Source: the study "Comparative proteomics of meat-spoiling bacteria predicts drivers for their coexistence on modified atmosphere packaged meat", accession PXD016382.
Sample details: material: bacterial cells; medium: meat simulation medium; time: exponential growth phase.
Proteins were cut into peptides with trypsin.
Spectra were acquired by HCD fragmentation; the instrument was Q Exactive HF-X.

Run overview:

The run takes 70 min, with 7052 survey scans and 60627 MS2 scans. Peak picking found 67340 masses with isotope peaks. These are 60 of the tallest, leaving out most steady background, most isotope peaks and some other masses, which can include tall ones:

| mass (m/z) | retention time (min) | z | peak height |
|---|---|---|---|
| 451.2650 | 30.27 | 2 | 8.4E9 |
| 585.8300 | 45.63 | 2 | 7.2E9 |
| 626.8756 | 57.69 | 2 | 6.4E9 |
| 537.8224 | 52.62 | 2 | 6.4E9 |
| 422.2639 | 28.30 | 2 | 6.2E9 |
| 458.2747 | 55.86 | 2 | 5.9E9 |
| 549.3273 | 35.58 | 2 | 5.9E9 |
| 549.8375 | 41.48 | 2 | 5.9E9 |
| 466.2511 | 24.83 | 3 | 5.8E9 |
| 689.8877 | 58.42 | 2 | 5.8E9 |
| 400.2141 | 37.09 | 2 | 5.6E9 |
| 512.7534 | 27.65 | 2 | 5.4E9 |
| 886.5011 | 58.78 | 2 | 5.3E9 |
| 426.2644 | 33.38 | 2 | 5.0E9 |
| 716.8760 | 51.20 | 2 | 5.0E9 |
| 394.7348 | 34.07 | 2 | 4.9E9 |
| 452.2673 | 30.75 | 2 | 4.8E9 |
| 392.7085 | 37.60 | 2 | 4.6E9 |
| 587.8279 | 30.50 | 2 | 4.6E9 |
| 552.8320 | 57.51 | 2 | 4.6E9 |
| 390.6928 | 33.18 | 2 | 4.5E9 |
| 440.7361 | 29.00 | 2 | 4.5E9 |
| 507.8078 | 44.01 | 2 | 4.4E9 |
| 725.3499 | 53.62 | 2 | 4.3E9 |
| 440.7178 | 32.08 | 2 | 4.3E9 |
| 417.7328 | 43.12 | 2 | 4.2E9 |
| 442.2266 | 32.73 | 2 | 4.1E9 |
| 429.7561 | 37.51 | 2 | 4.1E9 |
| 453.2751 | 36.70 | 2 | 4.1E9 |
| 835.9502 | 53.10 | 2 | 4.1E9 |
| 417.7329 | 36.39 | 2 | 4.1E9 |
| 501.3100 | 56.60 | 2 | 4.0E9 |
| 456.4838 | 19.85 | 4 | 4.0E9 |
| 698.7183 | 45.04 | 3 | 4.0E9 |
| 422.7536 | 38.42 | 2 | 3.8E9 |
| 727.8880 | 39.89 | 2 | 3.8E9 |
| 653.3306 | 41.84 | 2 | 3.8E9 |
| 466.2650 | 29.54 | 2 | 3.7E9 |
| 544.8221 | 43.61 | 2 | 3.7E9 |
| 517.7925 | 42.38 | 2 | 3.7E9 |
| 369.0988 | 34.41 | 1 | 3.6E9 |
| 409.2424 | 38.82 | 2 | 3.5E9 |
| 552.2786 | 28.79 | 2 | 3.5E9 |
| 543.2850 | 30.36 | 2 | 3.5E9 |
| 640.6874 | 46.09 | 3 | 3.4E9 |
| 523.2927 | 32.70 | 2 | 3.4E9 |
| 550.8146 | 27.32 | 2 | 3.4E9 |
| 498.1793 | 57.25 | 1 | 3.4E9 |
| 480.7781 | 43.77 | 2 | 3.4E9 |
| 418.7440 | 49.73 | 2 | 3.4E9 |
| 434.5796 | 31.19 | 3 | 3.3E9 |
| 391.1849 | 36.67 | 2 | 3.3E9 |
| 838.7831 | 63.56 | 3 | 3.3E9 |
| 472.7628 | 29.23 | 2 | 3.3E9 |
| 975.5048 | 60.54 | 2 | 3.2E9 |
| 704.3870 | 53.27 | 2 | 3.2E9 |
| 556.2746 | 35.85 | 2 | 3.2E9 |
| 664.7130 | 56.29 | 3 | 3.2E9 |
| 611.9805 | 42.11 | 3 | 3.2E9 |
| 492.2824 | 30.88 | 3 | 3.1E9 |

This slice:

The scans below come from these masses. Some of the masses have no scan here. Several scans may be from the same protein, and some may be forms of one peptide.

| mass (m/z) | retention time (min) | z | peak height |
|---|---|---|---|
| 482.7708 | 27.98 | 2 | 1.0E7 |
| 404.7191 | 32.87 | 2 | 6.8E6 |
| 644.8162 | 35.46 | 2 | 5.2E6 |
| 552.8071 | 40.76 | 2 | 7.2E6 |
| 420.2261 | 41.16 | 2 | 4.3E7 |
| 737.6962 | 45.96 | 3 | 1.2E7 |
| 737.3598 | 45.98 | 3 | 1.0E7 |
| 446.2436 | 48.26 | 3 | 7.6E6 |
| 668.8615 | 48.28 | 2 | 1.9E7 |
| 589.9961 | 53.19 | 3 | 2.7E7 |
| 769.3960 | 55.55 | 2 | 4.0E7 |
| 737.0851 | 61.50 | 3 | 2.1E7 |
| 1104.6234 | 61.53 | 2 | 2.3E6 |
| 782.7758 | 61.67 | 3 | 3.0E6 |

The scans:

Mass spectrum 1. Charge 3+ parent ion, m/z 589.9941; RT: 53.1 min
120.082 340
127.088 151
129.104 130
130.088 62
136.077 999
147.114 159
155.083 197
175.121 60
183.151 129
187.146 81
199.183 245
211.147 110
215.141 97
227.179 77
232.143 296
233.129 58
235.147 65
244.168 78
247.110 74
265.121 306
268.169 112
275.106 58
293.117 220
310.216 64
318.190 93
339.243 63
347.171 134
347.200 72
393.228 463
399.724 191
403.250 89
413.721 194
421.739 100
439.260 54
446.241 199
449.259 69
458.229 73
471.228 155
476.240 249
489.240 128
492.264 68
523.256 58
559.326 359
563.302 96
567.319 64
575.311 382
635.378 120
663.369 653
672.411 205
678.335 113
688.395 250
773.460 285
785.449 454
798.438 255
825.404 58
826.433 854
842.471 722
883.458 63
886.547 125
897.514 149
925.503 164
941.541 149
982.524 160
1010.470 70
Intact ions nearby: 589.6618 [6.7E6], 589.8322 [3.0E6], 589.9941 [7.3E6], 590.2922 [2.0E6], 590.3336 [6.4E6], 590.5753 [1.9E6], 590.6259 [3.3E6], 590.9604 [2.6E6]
Likeliest peptide: FRVPYYVGPLVEAEK at M+1, high, 99%
Source protein: CRISPR-associated endonuclease Cas9 (cas9, A0A9Q3SXR2)
Peak annotations: 120.082 -> imm. F; 127.088 -> int(GP-CO); 129.104 -> y1-H2O; 130.088 -> y1-NH3; 136.077 -> imm. Y; 147.114 -> y1; 155.083 -> int(GP); 183.151 -> int(PL-CO); 211.147 -> int(PL); 268.169 -> int(GPL); 310.216 -> int(PLV); 347.200 -> y3; 393.228 -> y7 2+; 403.250 -> b3; 413.721 -> b6 2+; 421.739 -> y8 2+; 439.260 -> int(PLVE); 458.229 -> y4-H2O; 476.240 -> y4; 575.311 -> y5; 635.378 -> a5; 663.369 -> b5; 688.395 -> y6; 785.449 -> y7; 798.438 -> a6; 826.433 -> b6; 842.471 -> y8; 897.514 -> a7; 925.503 -> b7; 941.541 -> y9; 982.524 -> b8

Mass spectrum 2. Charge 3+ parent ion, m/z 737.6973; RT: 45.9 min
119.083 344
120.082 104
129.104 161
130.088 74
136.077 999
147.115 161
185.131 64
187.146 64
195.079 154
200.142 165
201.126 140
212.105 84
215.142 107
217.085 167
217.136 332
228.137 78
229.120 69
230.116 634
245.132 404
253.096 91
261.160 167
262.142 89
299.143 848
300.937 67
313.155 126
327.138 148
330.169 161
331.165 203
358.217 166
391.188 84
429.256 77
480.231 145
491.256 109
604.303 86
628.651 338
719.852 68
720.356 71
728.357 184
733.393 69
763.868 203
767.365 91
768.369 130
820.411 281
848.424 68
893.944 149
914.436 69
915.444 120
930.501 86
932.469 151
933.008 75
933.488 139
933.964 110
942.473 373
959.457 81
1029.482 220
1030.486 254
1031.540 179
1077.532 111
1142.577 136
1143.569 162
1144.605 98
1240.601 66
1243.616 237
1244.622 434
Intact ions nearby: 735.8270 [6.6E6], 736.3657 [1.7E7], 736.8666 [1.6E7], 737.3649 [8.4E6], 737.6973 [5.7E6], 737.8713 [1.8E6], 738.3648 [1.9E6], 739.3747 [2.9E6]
Likeliest peptide: YYPFLANTYTQDNKTENK at M+1, high, 99%
Source protein: CRISPR-associated endonuclease Cas9 (cas9, A0A9Q3SXR2)
Peak annotations: 120.082 -> imm. F; 129.104 -> y1-H2O; 130.088 -> y1-NH3; 136.077 -> imm. Y; 147.115 -> y1; 261.160 -> y2; 299.143 -> a2; 327.138 -> b2; 358.217 -> int(PFL); 429.256 -> int(PFLA); 480.231 -> y8-NH3 2+; 491.256 -> y4; 628.651 -> y16 3+; 733.393 -> y6; 763.868 -> y13 2+; 820.411 -> y14 2+; 848.424 -> y7; 893.944 -> y15 2+; 933.964 -> y16-NH3 2+; 942.473 -> y16 2+; 959.457 -> y8-NH3; 1077.532 -> y9; 1240.601 -> y10

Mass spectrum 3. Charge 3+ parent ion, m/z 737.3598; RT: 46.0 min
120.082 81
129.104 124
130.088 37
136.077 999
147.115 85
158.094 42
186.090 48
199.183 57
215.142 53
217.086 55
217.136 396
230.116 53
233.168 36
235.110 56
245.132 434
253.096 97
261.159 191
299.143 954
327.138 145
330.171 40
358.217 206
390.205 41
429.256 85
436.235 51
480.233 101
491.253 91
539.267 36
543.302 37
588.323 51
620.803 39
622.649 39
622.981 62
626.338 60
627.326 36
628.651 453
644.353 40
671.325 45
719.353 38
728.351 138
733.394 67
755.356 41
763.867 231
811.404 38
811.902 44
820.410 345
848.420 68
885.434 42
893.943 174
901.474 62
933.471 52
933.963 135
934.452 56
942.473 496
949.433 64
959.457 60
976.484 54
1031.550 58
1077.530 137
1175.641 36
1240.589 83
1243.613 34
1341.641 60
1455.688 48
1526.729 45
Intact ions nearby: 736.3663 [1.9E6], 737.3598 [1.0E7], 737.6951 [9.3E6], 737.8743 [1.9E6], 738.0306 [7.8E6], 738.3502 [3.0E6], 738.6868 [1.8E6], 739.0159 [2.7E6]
Likeliest peptide: YYPFLANTYTQDNKTENK, high, 99%
Source protein: CRISPR-associated endonuclease Cas9 (cas9, A0A9Q3SXR2)
Peak annotations: 120.082 -> imm. F; 129.104 -> y1-H2O; 130.088 -> y1-NH3; 136.077 -> imm. Y; 147.115 -> y1; 158.094 -> int(AN-CO); 186.090 -> int(AN); 217.136 -> int(PF-CO); 230.116 -> int(TQ); 245.132 -> int(PF); 261.159 -> y2; 299.143 -> a2; 327.138 -> b2; 358.217 -> int(PFL); 390.205 -> y3; 429.256 -> int(PFLA); 480.233 -> y8-NH3 2+; 491.253 -> y4; 539.267 -> y9 2+; 543.302 -> int(PFLAN); 620.803 -> y10 2+; 628.651 -> y16 3+; 644.353 -> int(PFLANT); 671.325 -> y11 2+; 728.351 -> y12 2+; 733.394 -> y6; 755.356 -> y13-NH3 2+; 763.867 -> y13 2+; 811.404 -> y14-H2O 2+; 811.902 -> y14-NH3 2+; 820.410 -> y14 2+; 848.420 -> y7; 885.434 -> y15-NH3 2+; 893.943 -> y15 2+; 933.471 -> y16-H2O 2+; 933.963 -> y16-NH3 2+; 942.473 -> y16 2+; 959.457 -> y8-NH3; 976.484 -> y8; 1077.530 -> y9; 1240.589 -> y10; 1341.641 -> y11; 1455.688 -> y12; 1526.729 -> y13

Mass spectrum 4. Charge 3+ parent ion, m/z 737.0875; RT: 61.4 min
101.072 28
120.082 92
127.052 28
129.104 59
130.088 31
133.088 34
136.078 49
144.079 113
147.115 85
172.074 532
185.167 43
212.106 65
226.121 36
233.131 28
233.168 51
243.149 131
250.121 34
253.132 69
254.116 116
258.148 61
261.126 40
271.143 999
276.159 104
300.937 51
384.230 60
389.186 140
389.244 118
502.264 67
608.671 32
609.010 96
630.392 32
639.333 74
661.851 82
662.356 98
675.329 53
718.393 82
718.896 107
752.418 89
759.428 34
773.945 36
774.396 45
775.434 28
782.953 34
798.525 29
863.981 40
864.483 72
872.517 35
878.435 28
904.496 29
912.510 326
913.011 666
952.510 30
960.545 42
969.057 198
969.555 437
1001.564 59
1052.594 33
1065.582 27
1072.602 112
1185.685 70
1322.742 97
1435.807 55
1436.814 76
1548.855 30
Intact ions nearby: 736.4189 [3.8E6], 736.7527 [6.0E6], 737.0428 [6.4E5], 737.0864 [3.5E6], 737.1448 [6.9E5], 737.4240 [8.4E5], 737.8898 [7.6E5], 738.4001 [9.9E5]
Likeliest peptide: NGVLPYQLHLAELEQIIEK at M+2, high, 99%
Source protein: CRISPR-associated endonuclease Cas9 (cas9, A0A9Q3SXR2)
Peak annotations: 101.072 -> imm. Q; 129.104 -> y1-H2O; 130.088 -> y1-NH3; 136.078 -> imm. Y; 144.079 -> a2; 147.115 -> y1; 172.074 -> b2; 233.131 -> int(PY-CO); 243.149 -> a3; 253.132 -> b3-H2O; 254.116 -> b3-NH3; 258.148 -> y2-H2O; 261.126 -> int(PY); 271.143 -> b3; 276.159 -> y2; 384.230 -> b4; 389.186 -> int(PYQ); 389.244 -> y3; 630.392 -> y5; 639.333 -> int(PYQLH); 752.418 -> int(PYQLHL); 759.428 -> y6; 773.945 -> y13-NH3 2+; 863.981 -> y14 2+; 864.483 -> y14 2+ 13C; 872.517 -> y7; 912.510 -> y15 2+; 913.011 -> y15 2+ 13C; 960.545 -> y16-NH3 2+; 969.057 -> y16 2+; 969.555 -> y16 2+ 13C; 1001.564 -> y8; 1072.602 -> y9; 1185.685 -> y10; 1322.742 -> y11

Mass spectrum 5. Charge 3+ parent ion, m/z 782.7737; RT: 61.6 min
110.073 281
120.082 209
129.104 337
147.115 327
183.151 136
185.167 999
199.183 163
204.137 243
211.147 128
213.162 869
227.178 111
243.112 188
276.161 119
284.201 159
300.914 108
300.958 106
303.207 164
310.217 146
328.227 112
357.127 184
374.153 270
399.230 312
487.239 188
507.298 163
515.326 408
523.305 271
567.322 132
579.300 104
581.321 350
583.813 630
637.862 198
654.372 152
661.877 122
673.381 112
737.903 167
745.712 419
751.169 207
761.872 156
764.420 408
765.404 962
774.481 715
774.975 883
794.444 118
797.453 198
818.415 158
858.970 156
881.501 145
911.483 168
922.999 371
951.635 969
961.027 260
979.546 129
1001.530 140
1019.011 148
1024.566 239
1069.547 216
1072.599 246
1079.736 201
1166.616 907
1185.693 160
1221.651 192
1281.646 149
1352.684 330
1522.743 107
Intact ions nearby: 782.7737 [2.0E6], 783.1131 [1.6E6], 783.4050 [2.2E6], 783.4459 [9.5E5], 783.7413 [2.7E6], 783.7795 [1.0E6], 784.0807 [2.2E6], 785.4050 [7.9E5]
Likeliest peptide: RN[Ammonia-loss]GVLPYQLHLAELEQIIEK, medium, 65%
Source protein: CRISPR-associated endonuclease Cas9 (cas9, A0A9Q3SXR2), if the peptide is right
Peak annotations: 110.073 -> imm. H; 129.104 -> y1-H2O; 147.115 -> y1; 276.161 -> y2; 310.217 -> int(VLP); 523.305 -> b5; 581.321 -> b10 2+; 637.862 -> b11 2+; 661.877 -> y11 2+; 673.381 -> b12 2+; 737.903 -> b13 2+; 765.404 -> b7-H2O; 794.444 -> b14 2+; 858.970 -> b15 2+; 911.483 -> b8; 922.999 -> b16 2+; 979.546 -> b17 2+; 1024.566 -> b9; 1072.599 -> y9; 1185.693 -> y10

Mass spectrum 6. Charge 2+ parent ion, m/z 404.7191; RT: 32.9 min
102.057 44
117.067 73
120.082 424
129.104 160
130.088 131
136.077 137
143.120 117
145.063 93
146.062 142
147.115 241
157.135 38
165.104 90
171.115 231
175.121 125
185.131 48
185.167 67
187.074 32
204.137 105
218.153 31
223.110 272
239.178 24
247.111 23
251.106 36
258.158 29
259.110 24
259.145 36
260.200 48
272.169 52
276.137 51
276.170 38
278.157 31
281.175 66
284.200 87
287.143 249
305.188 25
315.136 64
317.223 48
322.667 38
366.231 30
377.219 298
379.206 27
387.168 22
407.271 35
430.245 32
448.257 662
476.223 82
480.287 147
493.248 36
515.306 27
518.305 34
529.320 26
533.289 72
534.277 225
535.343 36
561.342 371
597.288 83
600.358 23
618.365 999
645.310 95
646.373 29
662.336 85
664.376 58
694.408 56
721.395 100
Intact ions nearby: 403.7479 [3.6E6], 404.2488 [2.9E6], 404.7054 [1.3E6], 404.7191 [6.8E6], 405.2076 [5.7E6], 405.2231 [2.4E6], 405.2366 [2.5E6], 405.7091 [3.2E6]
Likeliest peptide: SGEQFIK, high, 99%
Source protein: CRISPR-associated endonuclease Cas9 (cas9, A0A9Q3SXR2)
Peak annotations: 102.057 -> imm. E; 117.067 -> a2; 120.082 -> imm. F; 129.104 -> y1-H2O; 130.088 -> y1-NH3; 145.063 -> b2; 147.115 -> y1; 260.200 -> y2; 407.271 -> y3; 518.305 -> y4-NH3; 664.376 -> y5; 721.395 -> y6

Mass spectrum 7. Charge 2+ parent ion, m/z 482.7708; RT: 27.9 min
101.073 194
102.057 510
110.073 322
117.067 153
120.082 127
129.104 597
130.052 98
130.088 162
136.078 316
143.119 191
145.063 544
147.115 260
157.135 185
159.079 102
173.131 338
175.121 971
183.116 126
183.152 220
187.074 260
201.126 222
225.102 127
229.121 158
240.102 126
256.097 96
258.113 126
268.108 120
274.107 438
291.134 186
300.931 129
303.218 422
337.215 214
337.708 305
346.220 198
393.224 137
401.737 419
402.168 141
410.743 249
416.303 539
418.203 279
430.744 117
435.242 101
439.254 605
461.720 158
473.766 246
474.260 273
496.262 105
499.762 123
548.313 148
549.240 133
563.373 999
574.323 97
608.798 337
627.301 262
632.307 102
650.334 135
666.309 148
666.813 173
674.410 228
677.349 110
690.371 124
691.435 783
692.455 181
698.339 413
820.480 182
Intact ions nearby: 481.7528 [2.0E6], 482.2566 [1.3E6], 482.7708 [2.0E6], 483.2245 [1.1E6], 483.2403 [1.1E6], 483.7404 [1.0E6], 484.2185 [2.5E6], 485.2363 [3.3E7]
Compared with scan 6, the neutral mass is about 156.10 Da heavier. Recurring here: that scan's b2. Moved by the same mass: that scan's y1 to 303.218 (y2 here), y2 to 416.303 (y3 here), y3 to 563.373 (y4 here), y5 to 820.480 (y6 here).
Likeliest peptide: SGEQFIKR, high, 99%
Source protein: CRISPR-associated endonuclease Cas9 (cas9, A0A9Q3SXR2)
Peak annotations: 101.073 -> imm. Q; 102.057 -> imm. E; 117.067 -> a2; 120.082 -> imm. F; 145.063 -> b2; 159.079 -> int(GE-CO); 175.121 -> y1; 187.074 -> int(GE); 240.102 -> int(EQ-H2O); 256.097 -> b3-H2O; 258.113 -> int(EQ); 274.107 -> b3; 303.218 -> y2; 337.708 -> y5-NH3 2+; 346.220 -> y5 2+; 401.737 -> y6-H2O 2+; 402.168 -> b4; 410.743 -> y6 2+; 416.303 -> y3; 430.744 -> y7-NH3 2+; 439.254 -> y7 2+; 473.766 -> precursor-H2O 2+; 474.260 -> precursor-NH3 2+; 549.240 -> b5; 563.373 -> y4; 674.410 -> y5-NH3; 691.435 -> y5; 820.480 -> y6

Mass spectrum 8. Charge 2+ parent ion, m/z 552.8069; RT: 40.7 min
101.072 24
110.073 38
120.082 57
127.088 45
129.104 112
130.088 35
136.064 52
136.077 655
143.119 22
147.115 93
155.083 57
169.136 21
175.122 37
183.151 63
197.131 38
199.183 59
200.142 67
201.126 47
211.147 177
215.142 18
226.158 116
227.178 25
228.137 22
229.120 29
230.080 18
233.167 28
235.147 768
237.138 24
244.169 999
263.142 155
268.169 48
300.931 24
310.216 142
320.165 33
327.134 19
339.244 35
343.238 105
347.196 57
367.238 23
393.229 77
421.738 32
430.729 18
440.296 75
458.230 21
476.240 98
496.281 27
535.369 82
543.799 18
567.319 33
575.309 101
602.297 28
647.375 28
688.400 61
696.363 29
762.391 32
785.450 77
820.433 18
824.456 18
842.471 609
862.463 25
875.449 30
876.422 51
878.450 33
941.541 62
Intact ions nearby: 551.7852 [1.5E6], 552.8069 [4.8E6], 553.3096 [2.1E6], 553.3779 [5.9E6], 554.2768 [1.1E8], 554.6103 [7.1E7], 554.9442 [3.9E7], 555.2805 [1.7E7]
Likeliest peptide: YVGPLVEAEK, high, 99%
Source protein: CRISPR-associated endonuclease Cas9 (cas9, A0A9Q3SXR2)
Peak annotations: 127.088 -> int(GP-CO); 129.104 -> y1-H2O; 130.088 -> y1-NH3; 136.077 -> imm. Y; 147.115 -> y1; 155.083 -> int(GP); 183.151 -> int(PL-CO); 201.126 -> int(VE-CO); 211.147 -> int(PL); 229.120 -> int(VE); 235.147 -> a2; 263.142 -> b2; 268.169 -> int(GPL); 310.216 -> int(PLV); 320.165 -> b3; 347.196 -> y3; 367.238 -> int(VGPL); 393.229 -> y7 2+; 421.738 -> y8 2+; 458.230 -> y4-H2O; 476.240 -> y4; 543.799 -> precursor-H2O 2+; 575.309 -> y5; 688.400 -> y6; 785.450 -> y7; 824.456 -> y8-H2O; 842.471 -> y8; 941.541 -> y9

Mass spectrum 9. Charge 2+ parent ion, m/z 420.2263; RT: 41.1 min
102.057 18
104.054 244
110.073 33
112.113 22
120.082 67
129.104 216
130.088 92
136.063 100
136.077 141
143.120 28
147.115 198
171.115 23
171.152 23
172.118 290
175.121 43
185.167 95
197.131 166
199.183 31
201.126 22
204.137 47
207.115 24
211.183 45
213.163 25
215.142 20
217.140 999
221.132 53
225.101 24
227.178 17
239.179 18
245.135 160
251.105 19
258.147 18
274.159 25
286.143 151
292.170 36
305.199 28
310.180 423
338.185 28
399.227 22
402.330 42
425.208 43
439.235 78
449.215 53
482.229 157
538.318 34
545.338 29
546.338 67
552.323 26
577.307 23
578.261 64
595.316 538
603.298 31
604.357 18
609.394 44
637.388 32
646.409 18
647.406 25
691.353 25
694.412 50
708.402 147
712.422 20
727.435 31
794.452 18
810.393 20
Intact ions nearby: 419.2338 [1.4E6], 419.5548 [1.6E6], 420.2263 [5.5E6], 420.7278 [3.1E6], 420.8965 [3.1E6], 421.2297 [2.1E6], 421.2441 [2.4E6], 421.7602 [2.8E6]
Likeliest peptide: MILGDYK, high, 99%
Source protein: CRISPR-associated endonuclease Cas9 (cas9, A0A9Q3SXR2)
Peak annotations: 104.054 -> imm. M; 129.104 -> y1-H2O; 130.088 -> y1-NH3; 136.077 -> imm. Y; 143.120 -> int(LG-CO); 147.115 -> y1; 171.115 -> int(LG); 199.183 -> int(IL-CO); 217.140 -> a2; 227.178 -> int(IL); 245.135 -> b2; 286.143 -> int(LGD); 292.170 -> y2-H2O; 310.180 -> y2; 399.227 -> int(ILGD); 425.208 -> y3; 482.229 -> y4; 577.307 -> y5-H2O; 595.316 -> y5; 708.402 -> y6

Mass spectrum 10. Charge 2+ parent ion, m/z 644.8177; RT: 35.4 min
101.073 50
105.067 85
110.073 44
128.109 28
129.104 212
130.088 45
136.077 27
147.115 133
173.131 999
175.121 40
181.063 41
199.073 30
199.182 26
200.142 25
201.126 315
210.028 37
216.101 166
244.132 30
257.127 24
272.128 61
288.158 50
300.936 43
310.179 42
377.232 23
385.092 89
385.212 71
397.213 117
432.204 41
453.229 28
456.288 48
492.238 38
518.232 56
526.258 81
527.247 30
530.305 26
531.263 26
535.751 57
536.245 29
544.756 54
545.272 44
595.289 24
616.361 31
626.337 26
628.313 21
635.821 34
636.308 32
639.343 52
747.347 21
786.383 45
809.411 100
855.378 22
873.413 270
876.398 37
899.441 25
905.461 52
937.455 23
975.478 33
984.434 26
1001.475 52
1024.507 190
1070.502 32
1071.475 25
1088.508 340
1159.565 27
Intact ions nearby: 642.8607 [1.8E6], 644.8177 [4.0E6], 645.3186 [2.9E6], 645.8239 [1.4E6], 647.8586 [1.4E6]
Likeliest peptide: SISQSM[Oxidation]IESYK, high, 99%
Source protein: CRISPR-associated endonuclease Cas9 (cas9, A0A9Q3SXR2)
Peak annotations: 101.073 -> imm. Q; 129.104 -> y1-H2O; 130.088 -> y1-NH3; 136.077 -> imm. Y; 147.115 -> y1; 173.131 -> a2; 201.126 -> b2; 216.101 -> int(SQ); 288.158 -> b3; 310.179 -> y2; 397.213 -> y3; 492.238 -> y8-H2O 2+; 526.258 -> y4; 535.751 -> y9-H2O 2+; 536.245 -> y9-NH3 2+; 544.756 -> y9 2+; 636.308 -> precursor-NH3 2+; 639.343 -> y5; 786.383 -> y6; 809.411 -> y7-CH4SO; 873.413 -> y7; 1001.475 -> y8; 1024.507 -> y9-CH4SO; 1070.502 -> y9-H2O; 1071.475 -> y9-NH3; 1088.508 -> y9

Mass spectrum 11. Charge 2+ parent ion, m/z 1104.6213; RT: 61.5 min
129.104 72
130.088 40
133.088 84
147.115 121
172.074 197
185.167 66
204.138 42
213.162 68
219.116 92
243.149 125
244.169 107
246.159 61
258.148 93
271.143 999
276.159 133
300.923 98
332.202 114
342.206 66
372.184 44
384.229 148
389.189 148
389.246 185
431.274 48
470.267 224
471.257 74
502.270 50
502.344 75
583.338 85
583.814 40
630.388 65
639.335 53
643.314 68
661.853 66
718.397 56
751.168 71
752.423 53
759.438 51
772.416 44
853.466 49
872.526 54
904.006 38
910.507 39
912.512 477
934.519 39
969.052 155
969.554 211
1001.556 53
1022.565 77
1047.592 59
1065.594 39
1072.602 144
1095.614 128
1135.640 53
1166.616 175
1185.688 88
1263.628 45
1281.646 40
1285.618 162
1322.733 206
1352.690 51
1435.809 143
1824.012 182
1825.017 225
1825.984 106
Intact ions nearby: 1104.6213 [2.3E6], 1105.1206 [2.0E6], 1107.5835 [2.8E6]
Likeliest peptide: NGVLPYQLHLAELEQIIEK at M+1, high, 99%
Source protein: CRISPR-associated endonuclease Cas9 (cas9, A0A9Q3SXR2)
Peak annotations: 129.104 -> y1-H2O; 130.088 -> y1-NH3; 147.115 -> y1; 172.074 -> b2; 185.167 -> int(VL-CO); 213.162 -> int(VL); 243.149 -> a3; 258.148 -> y2-H2O; 271.143 -> b3; 276.159 -> y2; 372.184 -> int(ELE); 384.229 -> b4; 389.189 -> int(PYQ); 389.246 -> y3; 502.270 -> int(LPYQ); 630.388 -> y5; 639.335 -> int(PYQLH); 752.423 -> int(PYQLHL); 759.438 -> y6; 772.416 -> b7; 853.466 -> b15 2+; 872.526 -> y7; 904.006 -> y15-NH3 2+; 912.512 -> y15 2+; 969.052 -> y16 2+; 969.554 -> y16 2+ 13C; 1001.556 -> y8; 1022.565 -> b9; 1072.602 -> y9; 1095.614 -> precursor-NH3 2+; 1135.640 -> b10; 1185.688 -> y10; 1824.012 -> y15; 1825.017 -> y15 13C

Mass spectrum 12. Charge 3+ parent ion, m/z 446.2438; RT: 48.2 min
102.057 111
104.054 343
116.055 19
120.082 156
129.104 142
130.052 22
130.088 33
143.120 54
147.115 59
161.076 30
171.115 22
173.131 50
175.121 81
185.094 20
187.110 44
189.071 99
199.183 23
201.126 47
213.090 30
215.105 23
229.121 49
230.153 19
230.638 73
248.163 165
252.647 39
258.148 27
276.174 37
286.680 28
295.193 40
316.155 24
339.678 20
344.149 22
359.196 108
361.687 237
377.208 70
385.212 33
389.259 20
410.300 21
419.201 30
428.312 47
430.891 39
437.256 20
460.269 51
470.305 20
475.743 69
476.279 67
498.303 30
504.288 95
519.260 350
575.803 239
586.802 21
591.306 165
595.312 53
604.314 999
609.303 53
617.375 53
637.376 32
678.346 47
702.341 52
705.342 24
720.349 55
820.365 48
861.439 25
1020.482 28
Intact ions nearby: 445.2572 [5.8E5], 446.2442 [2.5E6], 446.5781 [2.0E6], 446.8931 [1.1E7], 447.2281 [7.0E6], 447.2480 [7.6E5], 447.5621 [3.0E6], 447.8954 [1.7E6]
Likeliest peptide: FKLDLEDVETK, high, 99%
Source protein: CRISPR-associated endonuclease Cas9 (cas9, A0A9Q3SXR2)
Peak annotations: 102.057 -> imm. E; 120.082 -> imm. F; 129.104 -> y1-H2O; 130.088 -> y1-NH3; 147.115 -> y1; 230.153 -> y2-H2O; 248.163 -> y2; 252.647 -> b4 2+; 276.174 -> b2; 344.149 -> int(EDV); 359.196 -> y3-H2O; 377.208 -> y3; 389.259 -> b3; 470.305 -> int(KLDL); 476.279 -> y4; 504.288 -> b4; 586.802 -> b10-H2O 2+; 591.306 -> y5; 617.375 -> b5; 702.341 -> y6-H2O; 720.349 -> y6; 861.439 -> b7

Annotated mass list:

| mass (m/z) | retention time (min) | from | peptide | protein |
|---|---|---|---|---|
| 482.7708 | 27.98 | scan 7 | SGEQFIKR | cas9 |
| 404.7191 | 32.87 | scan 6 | SGEQFIK | cas9 |
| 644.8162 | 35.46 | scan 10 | SISQSM[Oxidation]IESYK | cas9 |
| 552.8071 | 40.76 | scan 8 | YVGPLVEAEK | cas9 |
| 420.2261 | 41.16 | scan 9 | MILGDYK | cas9 |
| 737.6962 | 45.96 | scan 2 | YYPFLANTYTQDNKTENK at M+1 | cas9 |
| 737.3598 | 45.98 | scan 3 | YYPFLANTYTQDNKTENK | cas9 |
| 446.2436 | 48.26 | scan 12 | FKLDLEDVETK | cas9 |
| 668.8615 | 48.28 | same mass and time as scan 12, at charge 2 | FKLDLEDVETK | cas9 |
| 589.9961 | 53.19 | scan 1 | FRVPYYVGPLVEAEK at M+1 | cas9 |
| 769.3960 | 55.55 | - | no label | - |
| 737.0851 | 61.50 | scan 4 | NGVLPYQLHLAELEQIIEK at M+2 | cas9 |
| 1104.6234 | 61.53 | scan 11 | NGVLPYQLHLAELEQIIEK at M+1 | cas9 |
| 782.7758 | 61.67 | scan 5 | RN[Ammonia-loss]GVLPYQLHLAELEQIIEK (uncertain) | cas9, if the peptide is right |

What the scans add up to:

- Scans 1, 2, 3, 4, 6, 7, 8, 9, 10, 11 and 12: 9 peptides of CRISPR-associated endonuclease Cas9 (cas9, A0A9Q3SXR2). These scans cover residues 267-277, 307-324, 414-432, 436-453, 460-474 and 509-516 of its 1355 residues. Scan 5 may belong here too.